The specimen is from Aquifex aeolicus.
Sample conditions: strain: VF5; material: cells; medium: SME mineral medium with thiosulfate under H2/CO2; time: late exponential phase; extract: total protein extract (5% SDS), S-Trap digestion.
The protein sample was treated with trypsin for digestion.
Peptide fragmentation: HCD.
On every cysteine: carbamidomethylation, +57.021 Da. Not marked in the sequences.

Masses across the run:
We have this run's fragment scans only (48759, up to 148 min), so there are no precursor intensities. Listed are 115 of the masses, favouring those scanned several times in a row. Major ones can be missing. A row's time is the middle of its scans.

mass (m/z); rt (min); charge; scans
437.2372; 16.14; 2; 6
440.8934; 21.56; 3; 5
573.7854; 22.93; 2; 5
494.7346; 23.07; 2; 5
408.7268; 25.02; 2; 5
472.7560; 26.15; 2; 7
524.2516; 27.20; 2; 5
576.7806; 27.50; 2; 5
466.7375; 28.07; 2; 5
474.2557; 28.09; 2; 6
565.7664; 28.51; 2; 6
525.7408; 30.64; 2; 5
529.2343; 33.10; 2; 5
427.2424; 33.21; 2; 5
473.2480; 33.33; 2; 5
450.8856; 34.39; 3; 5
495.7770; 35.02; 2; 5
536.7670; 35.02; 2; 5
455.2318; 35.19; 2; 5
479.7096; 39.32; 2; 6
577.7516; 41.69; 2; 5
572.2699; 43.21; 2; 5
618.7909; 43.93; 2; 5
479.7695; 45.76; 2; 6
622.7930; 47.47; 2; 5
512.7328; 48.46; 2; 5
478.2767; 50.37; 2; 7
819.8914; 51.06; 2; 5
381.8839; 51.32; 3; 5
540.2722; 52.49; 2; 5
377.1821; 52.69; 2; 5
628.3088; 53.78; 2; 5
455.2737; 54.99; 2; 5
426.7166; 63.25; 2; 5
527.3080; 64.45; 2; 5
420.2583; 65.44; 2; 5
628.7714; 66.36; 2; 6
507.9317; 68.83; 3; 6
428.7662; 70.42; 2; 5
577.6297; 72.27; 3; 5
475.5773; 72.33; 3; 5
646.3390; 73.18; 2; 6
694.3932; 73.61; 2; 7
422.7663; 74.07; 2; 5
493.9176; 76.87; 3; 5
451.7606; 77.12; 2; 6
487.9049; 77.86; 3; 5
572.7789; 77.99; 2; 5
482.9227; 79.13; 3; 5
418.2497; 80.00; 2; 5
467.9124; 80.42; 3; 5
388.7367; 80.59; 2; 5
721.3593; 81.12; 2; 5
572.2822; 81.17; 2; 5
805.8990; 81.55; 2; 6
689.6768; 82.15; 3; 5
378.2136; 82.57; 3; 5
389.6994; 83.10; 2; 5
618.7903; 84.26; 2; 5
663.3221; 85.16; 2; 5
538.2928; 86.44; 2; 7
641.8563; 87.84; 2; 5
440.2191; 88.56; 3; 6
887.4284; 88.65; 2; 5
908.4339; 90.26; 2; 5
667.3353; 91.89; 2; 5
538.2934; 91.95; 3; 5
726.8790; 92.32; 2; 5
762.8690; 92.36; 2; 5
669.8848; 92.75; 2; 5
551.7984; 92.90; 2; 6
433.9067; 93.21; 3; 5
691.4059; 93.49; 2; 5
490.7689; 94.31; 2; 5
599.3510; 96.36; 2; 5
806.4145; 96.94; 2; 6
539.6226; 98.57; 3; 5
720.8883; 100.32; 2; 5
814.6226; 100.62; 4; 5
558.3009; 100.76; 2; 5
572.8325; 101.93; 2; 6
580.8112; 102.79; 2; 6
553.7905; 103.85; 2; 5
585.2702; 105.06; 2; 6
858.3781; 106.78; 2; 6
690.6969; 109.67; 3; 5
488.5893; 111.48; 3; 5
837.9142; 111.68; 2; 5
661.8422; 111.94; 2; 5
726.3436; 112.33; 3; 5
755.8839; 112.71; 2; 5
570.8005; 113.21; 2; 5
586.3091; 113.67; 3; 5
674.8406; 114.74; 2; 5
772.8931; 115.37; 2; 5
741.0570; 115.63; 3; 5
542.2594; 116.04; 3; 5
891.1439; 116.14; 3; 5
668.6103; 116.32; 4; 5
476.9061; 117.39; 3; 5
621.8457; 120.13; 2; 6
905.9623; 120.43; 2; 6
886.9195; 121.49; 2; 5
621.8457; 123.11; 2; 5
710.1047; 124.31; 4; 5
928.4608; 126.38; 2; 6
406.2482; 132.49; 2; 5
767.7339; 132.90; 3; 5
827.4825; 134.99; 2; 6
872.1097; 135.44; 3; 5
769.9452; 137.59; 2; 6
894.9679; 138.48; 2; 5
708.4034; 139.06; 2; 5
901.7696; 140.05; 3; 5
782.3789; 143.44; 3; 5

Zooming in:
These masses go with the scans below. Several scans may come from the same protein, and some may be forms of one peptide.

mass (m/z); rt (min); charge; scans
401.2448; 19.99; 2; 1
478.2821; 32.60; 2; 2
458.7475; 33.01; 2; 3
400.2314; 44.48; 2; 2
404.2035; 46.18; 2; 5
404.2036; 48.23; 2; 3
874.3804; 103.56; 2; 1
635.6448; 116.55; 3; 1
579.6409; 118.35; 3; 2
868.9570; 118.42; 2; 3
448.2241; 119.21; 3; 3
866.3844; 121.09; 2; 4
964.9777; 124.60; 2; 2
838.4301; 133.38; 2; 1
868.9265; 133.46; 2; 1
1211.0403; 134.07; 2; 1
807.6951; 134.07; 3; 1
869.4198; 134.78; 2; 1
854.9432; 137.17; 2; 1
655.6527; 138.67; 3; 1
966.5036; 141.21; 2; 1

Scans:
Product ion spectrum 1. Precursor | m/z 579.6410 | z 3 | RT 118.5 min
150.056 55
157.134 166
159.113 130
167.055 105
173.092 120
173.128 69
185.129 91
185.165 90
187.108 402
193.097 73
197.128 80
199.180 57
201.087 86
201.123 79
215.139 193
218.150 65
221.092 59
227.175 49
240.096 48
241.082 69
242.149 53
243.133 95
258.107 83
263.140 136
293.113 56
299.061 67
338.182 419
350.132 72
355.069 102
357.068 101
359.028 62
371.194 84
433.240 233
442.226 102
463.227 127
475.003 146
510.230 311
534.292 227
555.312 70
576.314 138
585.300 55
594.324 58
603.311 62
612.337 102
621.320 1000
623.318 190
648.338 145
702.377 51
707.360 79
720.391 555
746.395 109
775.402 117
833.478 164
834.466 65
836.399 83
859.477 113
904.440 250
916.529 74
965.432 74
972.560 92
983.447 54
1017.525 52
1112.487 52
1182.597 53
Assignment: ALQELGYEIVSTGGTAK
Confidence: 99%
Protein: Bifunctional purine biosynthesis protein PurH (purH, O67775)
Marked peaks:
- 218.150: y2 +AK
- 433.240: y5 +GGT
- 534.292: y6 +T
- 621.320: y7 +S
- 720.391: y8 +V
- 833.478: y9 +I
- 1182.597: y12 +GYE
- 648.338: y13^2 +L
- 185.129: b2 +AL
- 442.226: b4 +QE
- 555.312: b5 +L
- 612.337: b6 +G
- 775.402: b7 +Y
- 904.440: b8 +E
- 1017.525: b9 +I
- 201.123: y2-NH3
- 603.311: y7-H2O
- 702.377: y8-H2O
- 594.324: b6-H2O
- 157.134: a2
- 159.113: internal VS-CO
- 173.092: internal TA
- 187.108: internal VS
- 193.097: internal GY-CO
- 221.092: internal GY
- 240.096: internal QE-H2O
- 242.149: internal LQ
- 258.107: internal QE
- 293.113: internal YE
- 350.132: internal GYE
- 371.194: internal LQE
Further peaks fit a co-eluting peptide: EITHLMEEELGDYR/3 at m/z 578.94, with b2 243.133, y2 338.182, y4 510.230, y5 623.318, b8 983.447, b9 1112.487

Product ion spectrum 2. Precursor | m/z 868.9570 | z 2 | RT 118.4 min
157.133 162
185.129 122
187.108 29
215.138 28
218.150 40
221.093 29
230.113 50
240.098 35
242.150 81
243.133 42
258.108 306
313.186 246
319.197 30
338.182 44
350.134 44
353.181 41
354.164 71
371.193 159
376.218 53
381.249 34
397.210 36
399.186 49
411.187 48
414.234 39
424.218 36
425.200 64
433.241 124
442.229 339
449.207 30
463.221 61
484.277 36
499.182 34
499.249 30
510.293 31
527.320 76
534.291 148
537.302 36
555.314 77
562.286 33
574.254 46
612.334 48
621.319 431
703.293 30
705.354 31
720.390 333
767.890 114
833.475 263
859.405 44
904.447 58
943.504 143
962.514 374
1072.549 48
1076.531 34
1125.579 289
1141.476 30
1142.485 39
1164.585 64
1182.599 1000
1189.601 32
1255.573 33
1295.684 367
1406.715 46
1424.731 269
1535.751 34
The same neutral mass as scan 1, in a different charge state and at about the same time. Recurring here: scan 1's b8, y2, y5, y6, y7, y8, y9 and y12.
Assignment: ALQELGYEIVSTGGTAK
Confidence: 99%
Protein: Bifunctional purine biosynthesis protein PurH (purH, O67775)
Marked peaks:
- 218.150: y2 +AK
- 319.197: y3 +T
- 376.218: y4 +G
- 433.241: y5 +G
- 534.291: y6 +T
- 621.319: y7 +S
- 720.390: y8 +V
- 833.475: y9 +I
- 962.514: y10 +E
- 1125.579: y11 +Y
- 1182.599: y12 +G
- 1295.684: y13 +L
- 1424.731: y14 +E
- 185.129: b2 +AL
- 313.186: b3 +Q
- 442.229: b4 +E
- 555.314: b5 +L
- 612.334: b6 +G
- 904.447: b8 +YE
- 1164.585: y12-H2O
- 1406.715: y14-H2O
- 1535.751: y15-NH3
- 767.890: y15-H2O^2
- 424.218: b4-H2O
- 425.200: b4-NH3
- 537.302: b5-H2O
- 157.133: a2
- 414.234: a4
- 527.320: a5
- 187.108: internal VS
- 215.138: internal EL-CO
- 221.093: internal GY
- 230.113: internal GTA
- 240.098: internal QE-H2O
- 242.150: internal LQ
- 243.133: internal EL
- 258.108: internal QE
- 350.134: internal GYE
- 353.181: internal LQE-H2O
- 371.193: internal LQE
- 463.221: internal ELGY
- 484.277: internal LQEL

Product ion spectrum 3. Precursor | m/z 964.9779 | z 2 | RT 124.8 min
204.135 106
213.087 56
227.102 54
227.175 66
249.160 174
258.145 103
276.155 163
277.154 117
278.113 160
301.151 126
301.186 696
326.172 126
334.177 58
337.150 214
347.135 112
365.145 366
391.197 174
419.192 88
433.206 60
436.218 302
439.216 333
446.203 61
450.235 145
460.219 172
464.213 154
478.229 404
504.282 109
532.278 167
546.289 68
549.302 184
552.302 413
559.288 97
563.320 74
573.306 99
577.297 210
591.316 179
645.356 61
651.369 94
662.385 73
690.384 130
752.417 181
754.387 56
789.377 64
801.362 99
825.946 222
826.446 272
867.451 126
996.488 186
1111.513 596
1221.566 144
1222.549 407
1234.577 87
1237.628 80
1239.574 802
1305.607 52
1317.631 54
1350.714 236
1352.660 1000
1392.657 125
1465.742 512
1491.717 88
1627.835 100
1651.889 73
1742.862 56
Assignment: VSGGYLLQDEDTVLYEK
Confidence: 99%
Protein: Bifunctional purine biosynthesis protein PurH (purH, O67775)
Marked peaks:
- 276.155: y2 +EK
- 439.216: y3 +Y
- 552.302: y4 +L
- 651.369: y5 +V
- 752.417: y6 +T
- 867.451: y7 +D
- 996.488: y8 +E
- 1111.513: y9 +D
- 1239.574: y10 +Q
- 1352.660: y11 +L
- 1465.742: y12 +L
- 1742.862: y15 +GGY
- 301.151: b4
- 464.213: b5 +Y
- 577.297: b6 +L
- 690.384: b7 +L
- 258.145: y2-H2O
- 1221.566: y10-H2O
- 1222.549: y10-NH3
- 446.203: b5-H2O
- 559.288: b6-H2O
- 436.218: a5
- 549.302: a6
- 662.385: a7
- 227.175: internal LL
- 249.160: internal YL-CO
- 277.154: internal YL
- 278.113: internal GGY
- 334.177: internal GYL
- 365.145: internal SGGY
- 391.197: internal GGYL

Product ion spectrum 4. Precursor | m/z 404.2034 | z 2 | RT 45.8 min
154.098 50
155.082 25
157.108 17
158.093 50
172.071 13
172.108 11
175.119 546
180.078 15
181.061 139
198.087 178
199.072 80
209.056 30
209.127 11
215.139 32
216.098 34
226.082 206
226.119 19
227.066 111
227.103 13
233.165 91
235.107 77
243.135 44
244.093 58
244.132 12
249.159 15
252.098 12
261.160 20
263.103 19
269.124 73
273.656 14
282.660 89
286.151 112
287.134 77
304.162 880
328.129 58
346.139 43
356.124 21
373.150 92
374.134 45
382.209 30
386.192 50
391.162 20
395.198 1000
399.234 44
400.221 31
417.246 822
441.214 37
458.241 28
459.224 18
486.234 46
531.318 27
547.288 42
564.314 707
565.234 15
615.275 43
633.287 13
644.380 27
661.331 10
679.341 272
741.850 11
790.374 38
Assignment: GFEGLER
Confidence: 60%
Alternatives: none of these (confidence 40%)
Protein: Chromosomal replication initiator protein DnaA (dnaA, O66659), if the peptide is right
Marked peaks:
- 175.119: y1 +R
- 304.162: y2 +E
- 417.246: y3 +L
- 391.162: b4
- 633.287: b6 +LE
- 157.108: y1-H2O
- 158.093: y1-NH3
- 286.151: y2-H2O
- 287.134: y2-NH3
- 399.234: y3-H2O
- 400.221: y3-NH3
- 373.150: b4-H2O
- 486.234: b5-H2O
- 615.275: b6-H2O
- 395.198: precursor-H2O^2
- 215.139: internal LE-CO
- 243.135: internal LE

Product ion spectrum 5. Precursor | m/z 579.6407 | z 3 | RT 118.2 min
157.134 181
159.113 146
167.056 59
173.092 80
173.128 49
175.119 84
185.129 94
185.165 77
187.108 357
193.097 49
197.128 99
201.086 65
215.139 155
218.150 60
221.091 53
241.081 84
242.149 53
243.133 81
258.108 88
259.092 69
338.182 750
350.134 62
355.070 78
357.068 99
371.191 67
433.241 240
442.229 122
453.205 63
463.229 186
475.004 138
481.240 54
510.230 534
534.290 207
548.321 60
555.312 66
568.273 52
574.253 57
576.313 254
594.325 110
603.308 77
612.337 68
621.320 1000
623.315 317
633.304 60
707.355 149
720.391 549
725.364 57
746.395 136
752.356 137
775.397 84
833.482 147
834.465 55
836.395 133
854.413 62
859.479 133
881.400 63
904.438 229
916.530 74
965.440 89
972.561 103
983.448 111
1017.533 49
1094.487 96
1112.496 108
The same neutral mass as scan 2, at another charge and at about the same time. Shared peaks include scan 2's b6, b8, y2, y5, y6, y7, y8 and y9.
Assignment: ALQELGYEIVSTGGTAK
Confidence: 99%
Protein: Bifunctional purine biosynthesis protein PurH (purH, O67775)
Marked peaks:
- 218.150: y2 +AK
- 433.241: y5 +GGT
- 534.290: y6 +T
- 621.320: y7 +S
- 720.391: y8 +V
- 833.482: y9 +I
- 185.129: b2 +AL
- 442.229: b4 +QE
- 555.312: b5 +L
- 612.337: b6 +G
- 775.397: b7 +Y
- 904.438: b8 +E
- 1017.533: b9 +I
- 603.308: y7-H2O
- 594.325: b6-H2O
- 157.134: a2
- 350.134: internal GYE
- 371.191: internal LQE
Further peaks fit a co-eluting peptide: EITHLMEEELGDYR/3 at m/z 578.94, with y1 175.119, b2 243.133, y2 338.182, b4 481.240, y4 510.230, y5 623.315, b6 725.364, y6 752.356, b7 854.413, y7 881.400, b8 983.448, b9 1112.496

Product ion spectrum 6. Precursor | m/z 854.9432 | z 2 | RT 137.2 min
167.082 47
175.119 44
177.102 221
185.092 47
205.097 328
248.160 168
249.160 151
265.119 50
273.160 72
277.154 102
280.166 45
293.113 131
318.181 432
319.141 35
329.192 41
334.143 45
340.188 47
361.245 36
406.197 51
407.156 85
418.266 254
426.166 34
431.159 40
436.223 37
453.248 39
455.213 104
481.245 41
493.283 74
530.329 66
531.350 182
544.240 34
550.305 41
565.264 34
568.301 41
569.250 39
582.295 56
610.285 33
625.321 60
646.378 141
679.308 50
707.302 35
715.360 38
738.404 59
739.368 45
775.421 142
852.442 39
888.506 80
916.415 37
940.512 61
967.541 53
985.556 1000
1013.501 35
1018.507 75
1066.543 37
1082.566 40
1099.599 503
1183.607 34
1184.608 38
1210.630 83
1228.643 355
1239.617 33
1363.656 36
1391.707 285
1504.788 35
Assignment: GFLYENPLEDIGITK
Confidence: 99%
Protein: Bifunctional purine biosynthesis protein PurH (purH, O67775)
Marked peaks:
- 248.160: y2 +TK
- 361.245: y3 +I
- 418.266: y4 +G
- 531.350: y5 +I
- 646.378: y6 +D
- 775.421: y7 +E
- 888.506: y8 +L
- 985.556: y9 +P
- 493.283: y9^2
- 1099.599: y10 +N
- 550.305: y10^2
- 1228.643: y11 +E
- 1391.707: y12 +Y
- 1504.788: y13 +L
- 205.097: b2 +GF
- 318.181: b3 +L
- 481.245: b4 +Y
- 610.285: b5 +E
- 967.541: y9-H2O
- 1082.566: y10-NH3
- 1210.630: y11-H2O
- 707.302: b6-NH3
- 177.102: a2
- 453.248: a4
- 582.295: a5
- 249.160: internal LY-CO
- 265.119: internal YE-CO
- 277.154: internal LY
- 293.113: internal YE
- 340.188: internal PLE
- 406.197: internal LYE
- 407.156: internal YEN
- 455.213: internal PLED
- 568.301: internal PLEDI
- 625.321: internal PLEDIG

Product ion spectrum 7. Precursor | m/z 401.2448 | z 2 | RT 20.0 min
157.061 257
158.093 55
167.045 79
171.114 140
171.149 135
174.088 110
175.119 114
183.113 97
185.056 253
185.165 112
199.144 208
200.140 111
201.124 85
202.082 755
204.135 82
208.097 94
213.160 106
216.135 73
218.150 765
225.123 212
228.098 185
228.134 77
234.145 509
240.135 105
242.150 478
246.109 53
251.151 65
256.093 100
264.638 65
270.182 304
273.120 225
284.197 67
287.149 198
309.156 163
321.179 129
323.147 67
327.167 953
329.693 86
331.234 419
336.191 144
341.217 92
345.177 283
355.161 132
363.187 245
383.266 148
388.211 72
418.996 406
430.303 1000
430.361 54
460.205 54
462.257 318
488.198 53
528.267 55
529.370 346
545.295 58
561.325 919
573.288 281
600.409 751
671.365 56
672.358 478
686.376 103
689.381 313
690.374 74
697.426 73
Assignment: SNAVVIAK
Confidence: 99%
Protein: Bifunctional purine biosynthesis protein PurH (purH, O67775)
Marked peaks:
- 218.150: y2 +AK
- 331.234: y3 +I
- 430.303: y4 +V
- 529.370: y5 +V
- 600.409: y6 +A
- 202.082: b2 +SN
- 273.120: b3 +A
- 200.140: y2-H2O
- 201.124: y2-NH3
- 697.426: y7-NH3
- 185.056: b2-NH3
- 256.093: b3-NH3
- 355.161: b4-NH3
- 174.088: a2
- 270.182: internal AVV
- 284.197: internal VIA
- 383.266: internal AVVI
Further peaks fit a co-eluting peptide: LQVVESK/2 at m/z 401.74, with y2 234.145, b2 242.150, b3 341.217, y3 363.187, y4 462.257, y5 561.325, y6 689.381

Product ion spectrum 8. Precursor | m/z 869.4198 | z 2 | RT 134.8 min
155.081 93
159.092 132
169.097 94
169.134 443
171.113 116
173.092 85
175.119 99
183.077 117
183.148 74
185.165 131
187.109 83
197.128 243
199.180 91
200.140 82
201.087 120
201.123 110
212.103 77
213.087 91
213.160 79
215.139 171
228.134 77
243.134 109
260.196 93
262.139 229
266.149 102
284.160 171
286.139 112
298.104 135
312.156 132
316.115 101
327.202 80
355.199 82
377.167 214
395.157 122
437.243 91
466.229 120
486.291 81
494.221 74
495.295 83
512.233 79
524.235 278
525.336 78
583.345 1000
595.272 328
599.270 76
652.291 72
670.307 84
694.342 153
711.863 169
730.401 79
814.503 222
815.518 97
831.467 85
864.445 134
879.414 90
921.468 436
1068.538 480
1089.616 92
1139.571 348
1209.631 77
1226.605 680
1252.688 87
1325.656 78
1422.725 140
Assignment: EADPVSAFGGIVAFN[Deamidated]DK
Confidence: 99%
Protein: Bifunctional purine biosynthesis protein PurH (purH, O67775)
Marked peaks:
- 262.139: y2 +DK
- 377.167: y3 +N[Deamidated]
- 524.235: y4 +F
- 595.272: y5 +A
- 694.342: y6 +V
- 864.445: y8 +GI
- 921.468: y9 +G
- 1068.538: y10 +F
- 1139.571: y11 +A
- 1226.605: y12 +S
- 1422.725: y14 +PV
- 711.863: y14^2
- 201.087: b2 +EA
- 316.115: b3 +D
- 512.233: b5 +PV
- 599.270: b6 +S
- 670.307: b7 +A
- 183.077: b2-H2O
- 298.104: b3-H2O
- 395.157: b4-H2O
- 494.221: b5-H2O
- 652.291: b7-H2O
- 173.092: a2
- 169.097: internal VS-H2O
- 169.134: internal PV-CO
- 171.113: internal GI
- 185.165: internal IV-CO
- 187.109: internal VS
- 197.128: internal PV
- 213.087: internal DP
- 213.160: internal IV
- 228.134: internal GGI
- 266.149: internal PVS-H2O
- 284.160: internal PVS
- 312.156: internal DPV
- 327.202: internal GGIV
- 355.199: internal PVSA

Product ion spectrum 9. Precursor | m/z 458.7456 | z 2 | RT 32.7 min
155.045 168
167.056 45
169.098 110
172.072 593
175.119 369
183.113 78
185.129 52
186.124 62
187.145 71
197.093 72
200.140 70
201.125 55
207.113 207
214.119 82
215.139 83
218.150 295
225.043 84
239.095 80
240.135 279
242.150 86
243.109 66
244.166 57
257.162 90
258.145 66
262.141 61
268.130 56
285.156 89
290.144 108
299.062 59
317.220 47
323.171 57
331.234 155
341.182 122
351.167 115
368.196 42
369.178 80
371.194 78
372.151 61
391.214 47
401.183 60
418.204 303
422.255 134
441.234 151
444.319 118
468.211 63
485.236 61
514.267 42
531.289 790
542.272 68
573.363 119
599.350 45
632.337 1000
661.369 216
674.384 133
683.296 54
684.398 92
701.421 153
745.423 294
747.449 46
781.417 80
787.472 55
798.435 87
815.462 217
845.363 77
Assignment: GNLTLQDR
Confidence: 99%
Protein: Bifunctional purine biosynthesis protein PurH (purH, O67775)
Marked peaks:
- 175.119: y1 +R
- 290.144: y2 +D
- 418.204: y3 +Q
- 531.289: y4 +L
- 632.337: y5 +T
- 745.423: y6 +L
- 172.072: b2 +GN
- 285.156: b3 +L
- 514.267: y4-NH3
- 155.045: b2-NH3
- 268.130: b3-NH3
- 368.196: b4-H2O
- 369.178: b4-NH3
- 257.162: a3
- 187.145: internal LT-CO
- 215.139: internal LT
- 242.150: internal LQ
Further peaks fit a co-eluting peptide: VNQELIAK/2 at m/z 457.77, with b2 214.119, y2 218.150, y3 331.234, y4 444.319, y5 573.363, y6 701.421, y7 815.462

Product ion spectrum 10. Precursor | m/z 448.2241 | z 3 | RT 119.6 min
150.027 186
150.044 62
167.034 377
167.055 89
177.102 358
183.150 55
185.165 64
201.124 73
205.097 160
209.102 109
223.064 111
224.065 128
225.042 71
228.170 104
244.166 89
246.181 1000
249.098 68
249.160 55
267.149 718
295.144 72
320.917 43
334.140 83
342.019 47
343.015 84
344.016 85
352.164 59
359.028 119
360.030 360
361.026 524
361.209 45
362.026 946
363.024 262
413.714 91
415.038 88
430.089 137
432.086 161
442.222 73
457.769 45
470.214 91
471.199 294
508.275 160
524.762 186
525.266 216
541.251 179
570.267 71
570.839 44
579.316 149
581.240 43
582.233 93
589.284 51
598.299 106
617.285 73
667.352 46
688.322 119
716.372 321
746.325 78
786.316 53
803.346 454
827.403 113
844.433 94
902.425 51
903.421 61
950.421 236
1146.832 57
Assignment: FFGFQHAFDVK
Confidence: 99%
Protein: Bifunctional purine biosynthesis protein PurH (purH, O67775)
Marked peaks:
- 246.181: y2 +VK
- 361.209: y3 +D
- 508.275: y4 +F
- 579.316: y5 +A
- 716.372: y6 +H
- 844.433: y7 +Q
- 524.762: y9^2 +GF
- 598.299: y10^2 +F
- 295.144: b2 +FF
- 352.164: b3 +G
- 228.170: y2-H2O
- 827.403: y7-NH3
- 413.714: y7-H2O^2
- 589.284: y10-H2O^2
- 267.149: a2
- 442.222: precursor-H2O^3
- 334.140: internal AFD
- 470.214: internal GFQH
- 471.199: internal HAFD
- 525.266: y9^2 13C

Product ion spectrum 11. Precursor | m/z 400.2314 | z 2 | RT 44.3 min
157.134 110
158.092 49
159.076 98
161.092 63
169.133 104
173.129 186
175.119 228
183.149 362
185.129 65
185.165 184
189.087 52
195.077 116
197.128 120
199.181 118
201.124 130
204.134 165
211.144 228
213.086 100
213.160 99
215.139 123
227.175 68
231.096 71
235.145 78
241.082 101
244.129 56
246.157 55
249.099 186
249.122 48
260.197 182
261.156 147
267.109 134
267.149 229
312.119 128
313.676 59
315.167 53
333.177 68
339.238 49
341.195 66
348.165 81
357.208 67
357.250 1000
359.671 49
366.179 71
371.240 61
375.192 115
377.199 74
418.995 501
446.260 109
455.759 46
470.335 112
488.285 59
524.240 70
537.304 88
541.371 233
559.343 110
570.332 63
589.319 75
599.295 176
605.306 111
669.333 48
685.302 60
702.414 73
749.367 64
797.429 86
Assignment: EEALPLK
Confidence: 95%
Protein: Bifunctional purine biosynthesis protein PurH (purH, O67775)
Marked peaks:
- 260.197: y2 +LK
- 357.250: y3 +P
- 470.335: y4 +L
- 541.371: y5 +A
- 339.238: y3-H2O
- 241.082: b2-H2O
- 312.119: b3-H2O
- 231.096: a2

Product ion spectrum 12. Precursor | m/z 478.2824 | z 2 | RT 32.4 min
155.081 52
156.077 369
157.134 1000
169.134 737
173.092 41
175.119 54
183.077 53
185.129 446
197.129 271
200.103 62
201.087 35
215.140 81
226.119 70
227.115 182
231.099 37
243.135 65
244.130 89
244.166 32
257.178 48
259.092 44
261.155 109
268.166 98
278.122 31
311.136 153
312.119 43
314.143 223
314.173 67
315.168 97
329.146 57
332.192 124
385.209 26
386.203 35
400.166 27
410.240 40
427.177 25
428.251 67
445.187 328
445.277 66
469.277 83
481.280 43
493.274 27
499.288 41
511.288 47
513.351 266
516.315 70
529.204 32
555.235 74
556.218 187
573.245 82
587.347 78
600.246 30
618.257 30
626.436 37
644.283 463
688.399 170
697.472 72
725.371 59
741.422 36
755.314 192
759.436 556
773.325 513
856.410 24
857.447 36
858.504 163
Against scan 11, the neutral mass is about 156.10 Da heavier. Shifted by that mass: scan 11's y3 to 513.351 (y4 here), y4 to 626.436 (y5 here), y5 to 697.472 (y6 here).
Assignment: EEALPLKR
Confidence: 90%
Protein: Bifunctional purine biosynthesis protein PurH (purH, O67775)
Marked peaks:
- 175.119: y1 +R
- 513.351: y4 +PLK
- 257.178: y4^2
- 626.436: y5 +L
- 697.472: y6 +A
- 259.092: b2 +EE
- 312.119: b3-H2O
- 231.099: a2
- 469.277: precursor-H2O^2

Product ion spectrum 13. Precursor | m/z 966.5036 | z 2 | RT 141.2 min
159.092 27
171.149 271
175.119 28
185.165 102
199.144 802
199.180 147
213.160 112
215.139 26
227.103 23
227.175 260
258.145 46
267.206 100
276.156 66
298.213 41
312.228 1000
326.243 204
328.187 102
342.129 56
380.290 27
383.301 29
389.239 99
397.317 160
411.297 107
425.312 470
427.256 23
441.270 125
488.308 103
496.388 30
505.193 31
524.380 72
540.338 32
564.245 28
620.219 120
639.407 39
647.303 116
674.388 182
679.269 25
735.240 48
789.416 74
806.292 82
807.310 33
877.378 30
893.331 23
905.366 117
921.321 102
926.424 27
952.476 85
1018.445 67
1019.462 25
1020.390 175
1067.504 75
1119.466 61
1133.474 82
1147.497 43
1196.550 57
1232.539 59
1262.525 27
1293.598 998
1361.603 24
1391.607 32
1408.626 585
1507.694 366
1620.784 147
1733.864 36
Assignment: VVILVDPEDYDWVIEK
Confidence: 99%
Protein: Bifunctional purine biosynthesis protein PurH (purH, O67775)
Marked peaks:
- 276.156: y2 +EK
- 389.239: y3 +I
- 488.308: y4 +V
- 674.388: y5 +W
- 789.416: y6 +D
- 952.476: y7 +Y
- 1067.504: y8 +D
- 1196.550: y9 +E
- 1293.598: y10 +P
- 647.303: y10^2
- 1408.626: y11 +D
- 1507.694: y12 +V
- 1620.784: y13 +L
- 1733.864: y14 +I
- 199.144: b2 +VV
- 312.228: b3 +I
- 425.312: b4 +L
- 524.380: b5 +V
- 639.407: b6 +D
- 258.145: y2-H2O
- 1391.607: y11-NH3
- 171.149: a2
- 397.317: a4
- 496.388: a5
- 185.165: internal VI-CO
- 199.180: internal IL-CO
- 213.160: internal VI
- 227.103: internal PE
- 227.175: internal IL
- 326.243: internal VIL
- 328.187: internal LVD
- 342.129: internal DPE
- 441.270: internal ILVD
- 505.193: internal PEDY
- 564.245: internal YDWV
- 620.219: internal PEDYD
- 159.092: imm. W

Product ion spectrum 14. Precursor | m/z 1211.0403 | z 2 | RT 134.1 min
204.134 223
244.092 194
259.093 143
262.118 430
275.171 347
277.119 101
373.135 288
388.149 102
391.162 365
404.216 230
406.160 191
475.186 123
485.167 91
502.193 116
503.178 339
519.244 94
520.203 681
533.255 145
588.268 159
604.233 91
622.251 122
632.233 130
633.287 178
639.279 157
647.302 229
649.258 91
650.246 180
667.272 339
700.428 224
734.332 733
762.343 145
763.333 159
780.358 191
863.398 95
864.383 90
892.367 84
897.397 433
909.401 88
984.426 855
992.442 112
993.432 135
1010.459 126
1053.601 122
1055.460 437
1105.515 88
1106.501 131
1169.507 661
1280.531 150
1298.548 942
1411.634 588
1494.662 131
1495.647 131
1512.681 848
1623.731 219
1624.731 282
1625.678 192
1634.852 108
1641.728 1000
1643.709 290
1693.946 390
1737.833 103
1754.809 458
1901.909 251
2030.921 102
Assignment: FNEEFIETLENASYSNEEAGK
Confidence: 99%
Protein: Uncharacterized protein aq_1525 (aq_1525, O67485)
Marked peaks:
- 204.134: y2 +GK
- 275.171: y3 +A
- 404.216: y4 +E
- 533.255: y5 +E
- 647.302: y6 +N
- 734.332: y7 +S
- 897.397: y8 +Y
- 984.426: y9 +S
- 1055.460: y10 +A
- 1169.507: y11 +N
- 1298.548: y12 +E
- 1411.634: y13 +L
- 1512.681: y14 +T
- 1641.728: y15 +E
- 1754.809: y16 +I
- 2030.921: y18 +EF
- 262.118: b2 +FN
- 391.162: b3 +E
- 520.203: b4 +E
- 667.272: b5 +F
- 780.358: b6 +I
- 909.401: b7 +E
- 1280.531: y12-H2O
- 1494.662: y14-H2O
- 1495.647: y14-NH3
- 502.193: b4-H2O
- 503.178: b4-NH3
- 649.258: b5-H2O
- 650.246: b5-NH3
- 762.343: b6-H2O
- 763.333: b6-NH3
- 892.367: b7-NH3
- 992.442: b8-H2O
- 1105.515: b9-H2O
- 1106.501: b9-NH3
- 639.279: a5
- 244.092: internal NE
- 259.093: internal EE
- 277.119: internal EF
- 373.135: internal NEE
- 388.149: internal EEF-H2O
- 406.160: internal EEF
- 519.244: internal EEFI

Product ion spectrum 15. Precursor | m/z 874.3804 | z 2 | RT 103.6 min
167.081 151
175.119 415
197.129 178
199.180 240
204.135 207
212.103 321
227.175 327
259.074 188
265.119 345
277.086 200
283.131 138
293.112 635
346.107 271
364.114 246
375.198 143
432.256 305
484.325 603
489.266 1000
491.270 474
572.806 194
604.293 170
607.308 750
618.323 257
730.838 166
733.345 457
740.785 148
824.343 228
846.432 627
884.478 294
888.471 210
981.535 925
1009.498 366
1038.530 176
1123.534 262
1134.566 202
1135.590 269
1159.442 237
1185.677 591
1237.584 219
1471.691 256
Assignment: EM[Oxidation]SFNNYLDADSAVR
Confidence: 99%
Protein: Bifunctional purine biosynthesis protein PurH (purH, O67775)
Marked peaks:
- 175.119: y1 +R
- 432.256: y4 +SAV
- 618.323: y6 +AD
- 733.345: y7 +D
- 846.432: y8 +L
- 1009.498: y9 +Y
- 1123.534: y10 +N
- 1237.584: y11 +N
- 1471.691: y13 +SF
- 277.086: b2 +EM[Oxidation]
- 364.114: b3 +S
- 259.074: b2-H2O
- 346.107: b3-H2O

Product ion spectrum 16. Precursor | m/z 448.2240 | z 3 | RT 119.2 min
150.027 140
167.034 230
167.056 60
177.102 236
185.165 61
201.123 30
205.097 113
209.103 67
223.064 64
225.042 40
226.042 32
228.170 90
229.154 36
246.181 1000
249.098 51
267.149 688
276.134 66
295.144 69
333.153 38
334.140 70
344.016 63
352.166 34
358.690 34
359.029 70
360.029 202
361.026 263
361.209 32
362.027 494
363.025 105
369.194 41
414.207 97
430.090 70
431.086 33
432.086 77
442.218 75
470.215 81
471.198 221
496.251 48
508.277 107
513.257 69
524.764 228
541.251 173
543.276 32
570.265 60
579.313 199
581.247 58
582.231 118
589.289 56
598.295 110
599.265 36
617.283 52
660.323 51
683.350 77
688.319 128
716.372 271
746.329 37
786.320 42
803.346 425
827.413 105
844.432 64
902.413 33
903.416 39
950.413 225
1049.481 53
The same precursor as scan 10 and at about the same time. Shared peaks include that scan's y2, y3, y4, y5, y6, y7, y9^2 and y10^2.
Assignment: FFGFQHAFDVK
Confidence: 99%
Protein: Bifunctional purine biosynthesis protein PurH (purH, O67775)
Marked peaks:
- 246.181: y2 +VK
- 361.209: y3 +D
- 508.277: y4 +F
- 579.313: y5 +A
- 716.372: y6 +H
- 358.690: y6^2
- 844.432: y7 +Q
- 496.251: y8^2 +F
- 524.764: y9^2 +G
- 598.295: y10^2 +F
- 295.144: b2 +FF
- 352.166: b3 +G
- 228.170: y2-H2O
- 229.154: y2-NH3
- 414.207: y7-NH3^2
- 589.289: y10-H2O^2
- 267.149: a2
- 442.218: precursor-H2O^3
- 177.102: internal FG-CO
- 205.097: internal FG
- 209.103: internal HA
- 276.134: internal FQ
- 333.153: internal GFQ
- 334.140: internal AFD
- 470.215: internal GFQH
- 471.198: internal HAFD

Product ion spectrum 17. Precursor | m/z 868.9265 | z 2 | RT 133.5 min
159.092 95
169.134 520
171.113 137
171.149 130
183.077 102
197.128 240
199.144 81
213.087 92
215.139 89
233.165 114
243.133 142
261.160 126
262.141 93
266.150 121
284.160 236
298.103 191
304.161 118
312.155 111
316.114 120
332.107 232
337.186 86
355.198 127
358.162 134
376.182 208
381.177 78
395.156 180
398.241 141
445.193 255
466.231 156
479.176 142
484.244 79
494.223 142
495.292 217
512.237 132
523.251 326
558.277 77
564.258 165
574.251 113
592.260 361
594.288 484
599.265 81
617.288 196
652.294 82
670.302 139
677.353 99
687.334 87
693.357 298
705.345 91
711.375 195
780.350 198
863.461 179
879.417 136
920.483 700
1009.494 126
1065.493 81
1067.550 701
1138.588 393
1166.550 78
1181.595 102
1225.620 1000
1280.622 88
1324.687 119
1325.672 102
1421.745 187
Relative to scan 8, this peptide measures about 0.99 Da lighter. The peaks in common include scan 8's b3, b5, b6, b7 and y2. Shifted by that mass: that scan's y3 to 376.182, y4 to 523.251, y5 to 594.288, y6 to 693.357, y8 to 863.461.
Assignment: EADPVSAFGGIVAFNDK
Confidence: 99%
Protein: Bifunctional purine biosynthesis protein PurH (purH, O67775)
Marked peaks:
- 262.141: y2 +DK
- 376.182: y3 +N
- 523.251: y4 +F
- 594.288: y5 +A
- 693.357: y6 +V
- 863.461: y8 +GI
- 920.483: y9 +G
- 1067.550: y10 +F
- 1138.588: y11 +A
- 1225.620: y12 +S
- 1324.687: y13 +V
- 1421.745: y14 +P
- 711.375: y14^2
- 316.114: b3 +EAD
- 512.237: b5 +PV
- 599.265: b6 +S
- 670.302: b7 +A
- 183.077: b2-H2O
- 298.103: b3-H2O
- 395.156: b4-H2O
- 494.223: b5-H2O
- 652.294: b7-H2O
- 484.244: a5
- 169.134: internal PV-CO
- 171.113: internal GI
- 197.128: internal PV
- 213.087: internal DP
- 266.150: internal PVS-H2O
- 284.160: internal PVS
- 312.155: internal DPV
- 355.198: internal PVSA

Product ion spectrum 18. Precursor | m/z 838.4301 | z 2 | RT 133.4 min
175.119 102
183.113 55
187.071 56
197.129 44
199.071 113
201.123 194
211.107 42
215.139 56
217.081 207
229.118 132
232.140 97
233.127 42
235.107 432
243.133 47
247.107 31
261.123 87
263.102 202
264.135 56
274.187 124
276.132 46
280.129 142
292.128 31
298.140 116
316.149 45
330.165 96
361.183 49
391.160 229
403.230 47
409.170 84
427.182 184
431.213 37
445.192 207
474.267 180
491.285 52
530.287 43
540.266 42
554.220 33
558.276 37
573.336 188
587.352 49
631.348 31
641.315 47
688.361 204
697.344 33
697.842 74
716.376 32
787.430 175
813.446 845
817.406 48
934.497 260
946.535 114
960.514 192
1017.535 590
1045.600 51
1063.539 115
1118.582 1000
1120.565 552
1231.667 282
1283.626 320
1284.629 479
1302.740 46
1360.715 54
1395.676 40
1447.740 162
Assignment: EVSEITGFPEILEGR
Confidence: 99%
Protein: Bifunctional purine biosynthesis protein PurH (purH, O67775)
Marked peaks:
- 175.119: y1 +R
- 232.140: y2 +G
- 361.183: y3 +E
- 474.267: y4 +L
- 587.352: y5 +I
- 813.446: y7 +PE
- 960.514: y8 +F
- 1017.535: y9 +G
- 1118.582: y10 +T
- 1231.667: y11 +I
- 1360.715: y12 +E
- 1447.740: y13 +S
- 229.118: b2 +EV
- 316.149: b3 +S
- 445.192: b4 +E
- 558.276: b5 +I
- 211.107: b2-H2O
- 298.140: b3-H2O
- 427.182: b4-H2O
- 540.266: b5-H2O
- 641.315: b6-H2O
- 201.123: a2
- 187.071: internal EG
- 197.129: internal IT-H2O
- 199.071: internal SE-H2O
- 215.139: internal IT
- 217.081: internal SE
- 243.133: internal EI
- 330.165: internal SEI
- 431.213: internal SEIT
Further peaks fit a co-eluting peptide: DFQYGEFVDVAEVR/2 at m/z 837.39, with b2 263.102, y2 274.187, b3 391.160, y3 403.230, b4 554.220, y5 573.336, y6 688.361, y7 787.430, y8 934.497, y9 1063.539, y10 1120.565, y11 1283.626

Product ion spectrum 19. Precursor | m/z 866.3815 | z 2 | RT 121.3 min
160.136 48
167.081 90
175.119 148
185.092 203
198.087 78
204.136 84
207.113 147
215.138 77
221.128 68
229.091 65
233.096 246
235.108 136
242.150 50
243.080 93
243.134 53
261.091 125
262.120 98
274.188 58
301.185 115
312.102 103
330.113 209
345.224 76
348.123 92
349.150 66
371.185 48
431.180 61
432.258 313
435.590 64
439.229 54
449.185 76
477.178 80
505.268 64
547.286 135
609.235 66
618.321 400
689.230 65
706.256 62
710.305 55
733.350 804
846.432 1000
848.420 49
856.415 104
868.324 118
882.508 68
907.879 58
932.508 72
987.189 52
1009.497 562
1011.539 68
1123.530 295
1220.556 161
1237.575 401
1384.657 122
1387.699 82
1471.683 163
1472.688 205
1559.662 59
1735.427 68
Relative to scan 15, this peptide measures about 16.00 Da lighter. The peaks in common include scan 15's y4, y6, y7, y8, y9, y10, y11 and y13. Moved by the same mass: scan 15's b2 to 261.091, b3 to 348.123.
Assignment: EMSFNNYLDADSAVR
Confidence: 99%
Protein: Bifunctional purine biosynthesis protein PurH (purH, O67775)
Marked peaks:
- 175.119: y1 +R
- 274.188: y2 +V
- 345.224: y3 +A
- 432.258: y4 +S
- 547.286: y5 +D
- 618.321: y6 +A
- 733.350: y7 +D
- 846.432: y8 +L
- 1009.497: y9 +Y
- 1123.530: y10 +N
- 1237.575: y11 +N
- 1384.657: y12 +F
- 1471.683: y13 +S
- 261.091: b2 +EM
- 348.123: b3 +S
- 609.235: b5 +FN
- 1220.556: y11-NH3
- 243.080: b2-H2O
- 330.113: b3-H2O
- 477.178: b4-H2O
- 706.256: b6-NH3
- 868.324: b7-H2O
- 233.096: a2
- 207.113: internal SF-CO
- 229.091: internal NN
- 235.108: internal SF
- 262.120: internal FN
- 349.150: internal SFN
- 1472.688: y13 13C

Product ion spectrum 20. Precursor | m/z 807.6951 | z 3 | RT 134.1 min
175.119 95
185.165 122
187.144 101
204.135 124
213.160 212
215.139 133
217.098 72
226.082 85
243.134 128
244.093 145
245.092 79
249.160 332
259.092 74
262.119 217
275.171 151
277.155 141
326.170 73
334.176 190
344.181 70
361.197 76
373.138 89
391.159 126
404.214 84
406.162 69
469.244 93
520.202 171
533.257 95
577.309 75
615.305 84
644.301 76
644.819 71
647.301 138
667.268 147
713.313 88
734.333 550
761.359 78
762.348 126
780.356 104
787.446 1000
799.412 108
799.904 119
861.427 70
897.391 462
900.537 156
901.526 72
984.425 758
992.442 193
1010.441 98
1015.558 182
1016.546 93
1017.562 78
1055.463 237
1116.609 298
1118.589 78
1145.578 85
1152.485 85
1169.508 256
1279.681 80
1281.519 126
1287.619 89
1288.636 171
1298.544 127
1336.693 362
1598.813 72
The same neutral mass as scan 14, at another charge and at about the same time. Recurring here: that scan's y5, y6, y7, y8, y9, y10, y11 and y12.
Assignment: FNEEFIETLENASYSNEEAGK
Confidence: 99%
Protein: Uncharacterized protein aq_1525 (aq_1525, O67485)
Marked peaks:
- 204.135: y2 +GK
- 275.171: y3 +A
- 404.214: y4 +E
- 533.257: y5 +E
- 647.301: y6 +N
- 734.333: y7 +S
- 897.391: y8 +Y
- 984.425: y9 +S
- 1055.463: y10 +A
- 1169.508: y11 +N
- 1298.544: y12 +E
- 262.119: b2 +FN
- 391.159: b3 +E
- 520.202: b4 +E
- 667.268: b5 +F
- 780.356: b6 +I
- 1010.441: b8 +ET
- 1152.485: y11-NH3
- 1281.519: y12-NH3
- 245.092: b2-NH3
- 762.348: b6-H2O
- 992.442: b8-H2O
- 187.144: internal TL-CO
- 215.139: internal TL
- 226.082: internal NE-H2O
- 243.134: internal IE
- 244.093: internal NE
- 259.092: internal EE
- 326.170: internal IET-H2O
- 344.181: internal IET
- 373.138: internal NEE
- 406.162: internal EEF

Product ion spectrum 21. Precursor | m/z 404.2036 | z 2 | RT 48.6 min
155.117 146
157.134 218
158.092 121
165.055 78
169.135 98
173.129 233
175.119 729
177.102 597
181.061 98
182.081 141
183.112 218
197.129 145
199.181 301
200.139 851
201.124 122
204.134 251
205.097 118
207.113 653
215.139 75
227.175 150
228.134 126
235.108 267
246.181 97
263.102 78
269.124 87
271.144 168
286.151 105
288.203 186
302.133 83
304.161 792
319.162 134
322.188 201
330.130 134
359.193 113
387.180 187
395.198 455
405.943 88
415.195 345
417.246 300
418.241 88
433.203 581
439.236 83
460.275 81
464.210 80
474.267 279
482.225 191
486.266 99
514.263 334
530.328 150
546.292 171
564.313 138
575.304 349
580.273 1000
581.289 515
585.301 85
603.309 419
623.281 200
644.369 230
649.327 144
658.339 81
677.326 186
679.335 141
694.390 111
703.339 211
Assignment: GFEGLER
Confidence: 99%
Protein: Chromosomal replication initiator protein DnaA (dnaA, O66659)
Marked peaks:
- 175.119: y1 +R
- 304.161: y2 +E
- 417.246: y3 +L
- 474.267: y4 +G
- 603.309: y5 +E
- 205.097: b2 +GF
- 158.092: y1-NH3
- 286.151: y2-H2O
- 585.301: y5-H2O
- 177.102: a2
- 395.198: precursor-H2O^2

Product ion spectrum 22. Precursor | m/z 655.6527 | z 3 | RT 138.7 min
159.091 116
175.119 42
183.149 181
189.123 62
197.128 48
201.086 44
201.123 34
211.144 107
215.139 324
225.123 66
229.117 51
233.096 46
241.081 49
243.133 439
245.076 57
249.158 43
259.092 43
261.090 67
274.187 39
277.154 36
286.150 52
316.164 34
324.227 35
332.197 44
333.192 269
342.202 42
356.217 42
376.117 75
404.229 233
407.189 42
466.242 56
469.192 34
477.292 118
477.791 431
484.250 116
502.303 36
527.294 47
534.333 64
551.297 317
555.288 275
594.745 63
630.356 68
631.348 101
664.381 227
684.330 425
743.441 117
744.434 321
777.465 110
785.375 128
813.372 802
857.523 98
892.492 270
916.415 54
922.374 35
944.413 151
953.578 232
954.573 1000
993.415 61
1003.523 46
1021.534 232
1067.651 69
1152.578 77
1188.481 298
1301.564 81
Assignment: REPTAEEMEDLLFAWK
Confidence: 99%
Protein: Bifunctional purine biosynthesis protein PurH (purH, O67775)
Marked peaks:
- 333.192: y2 +WK
- 404.229: y3 +A
- 551.297: y4 +F
- 664.381: y5 +L
- 777.465: y6 +L
- 892.492: y7 +D
- 1021.534: y8 +E
- 1152.578: y9 +M
- 286.150: b2 +RE
- 484.250: b4 +PT
- 555.288: b5 +A
- 684.330: b6 +E
- 813.372: b7 +E
- 407.189: b7^2
- 944.413: b8 +M
- 1188.481: b10 +ED
- 594.745: b10^2
- 1301.564: b11 +L
- 316.164: y2-NH3
- 1003.523: y8-H2O
- 466.242: b4-H2O
- 527.294: a5
- 785.375: a7
- 916.415: a8
- 201.086: internal AE
- 201.123: internal DL-CO
- 229.117: internal DL
- 233.096: internal EM-CO
- 241.081: internal EE-H2O
- 245.076: internal ED
- 259.092: internal EE
- 261.090: internal EM
- 332.197: internal LFA
- 342.202: internal DLL
- 376.117: internal MED
- 159.091: imm. W
Further peaks fit a co-eluting peptide: ELLPILEQVVR/2 at m/z 654.90, with y1 175.119, b2 243.133, y2 274.187, b3 356.217, y5 630.356, y6 743.441, y8 953.578

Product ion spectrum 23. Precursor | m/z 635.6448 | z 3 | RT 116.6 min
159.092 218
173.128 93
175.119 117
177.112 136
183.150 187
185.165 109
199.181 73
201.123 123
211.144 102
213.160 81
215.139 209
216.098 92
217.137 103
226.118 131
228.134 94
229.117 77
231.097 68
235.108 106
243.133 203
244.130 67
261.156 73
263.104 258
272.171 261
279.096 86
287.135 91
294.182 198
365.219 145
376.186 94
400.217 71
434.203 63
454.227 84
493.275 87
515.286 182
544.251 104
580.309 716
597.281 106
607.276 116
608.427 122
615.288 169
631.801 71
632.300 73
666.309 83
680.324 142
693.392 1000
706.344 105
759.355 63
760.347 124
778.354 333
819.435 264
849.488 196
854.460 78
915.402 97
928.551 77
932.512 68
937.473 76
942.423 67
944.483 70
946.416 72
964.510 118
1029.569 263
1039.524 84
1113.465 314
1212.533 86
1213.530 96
Assignment: AFSHTAYYDGVISQAFK
Confidence: 99%
Protein: Bifunctional purine biosynthesis protein PurH (purH, O67775)
Marked peaks:
- 294.182: y2 +FK
- 365.219: y3 +A
- 493.275: y4 +Q
- 580.309: y5 +S
- 693.392: y6 +I
- 849.488: y8 +GV
- 964.510: y9 +D
- 544.251: b5
- 615.288: b6 +A
- 778.354: b7 +Y
- 1113.465: b10 +YDG
- 1212.533: b11 +V
- 597.281: b6-H2O
- 760.347: b7-H2O
- 287.135: internal SQA
- 400.217: internal ISQA
- 434.203: internal SQAF
- 1213.530: b11 13C

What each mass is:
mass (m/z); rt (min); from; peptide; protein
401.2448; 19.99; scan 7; SNAVVIAK; purH
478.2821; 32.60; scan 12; EEALPLKR; purH
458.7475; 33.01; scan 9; GNLTLQDR; purH
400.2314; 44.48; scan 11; EEALPLK; purH
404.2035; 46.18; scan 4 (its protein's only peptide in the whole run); GFEGLER (uncertain); dnaA, if the peptide is right (rests on one peptide)
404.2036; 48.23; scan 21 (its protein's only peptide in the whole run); GFEGLER; dnaA (rests on one peptide)
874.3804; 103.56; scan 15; EM[Oxidation]SFNNYLDADSAVR; purH
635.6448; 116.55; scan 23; AFSHTAYYDGVISQAFK; purH
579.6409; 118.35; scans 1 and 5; ALQELGYEIVSTGGTAK; purH
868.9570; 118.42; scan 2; ALQELGYEIVSTGGTAK; purH
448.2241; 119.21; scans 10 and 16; FFGFQHAFDVK; purH
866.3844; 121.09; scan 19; EMSFNNYLDADSAVR; purH
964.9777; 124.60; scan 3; VSGGYLLQDEDTVLYEK; purH
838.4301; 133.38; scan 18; EVSEITGFPEILEGR; purH
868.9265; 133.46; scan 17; EADPVSAFGGIVAFNDK; purH
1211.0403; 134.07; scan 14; FNEEFIETLENASYSNEEAGK; aq_1525
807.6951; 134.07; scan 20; FNEEFIETLENASYSNEEAGK; aq_1525
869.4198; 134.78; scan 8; EADPVSAFGGIVAFN[Deamidated]DK; purH
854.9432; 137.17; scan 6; GFLYENPLEDIGITK; purH
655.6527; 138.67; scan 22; REPTAEEMEDLLFAWK; purH
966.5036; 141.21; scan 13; VVILVDPEDYDWVIEK; purH

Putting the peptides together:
- Scans 1, 2, 3, 5, 6, 7, 8, 9, 10, 11, 12, 13, 15, 16, 17, 18, 19, 22 and 23: 14 peptides of Bifunctional purine biosynthesis protein PurH (purH, O67775). These scans cover residues 19-35, 46-60, 138-153, 157-164, 171-187, 198-205, 219-233, 241-255, 292-308, 349-359, 361-377, 384-399 and 406-413 of its 506 residues.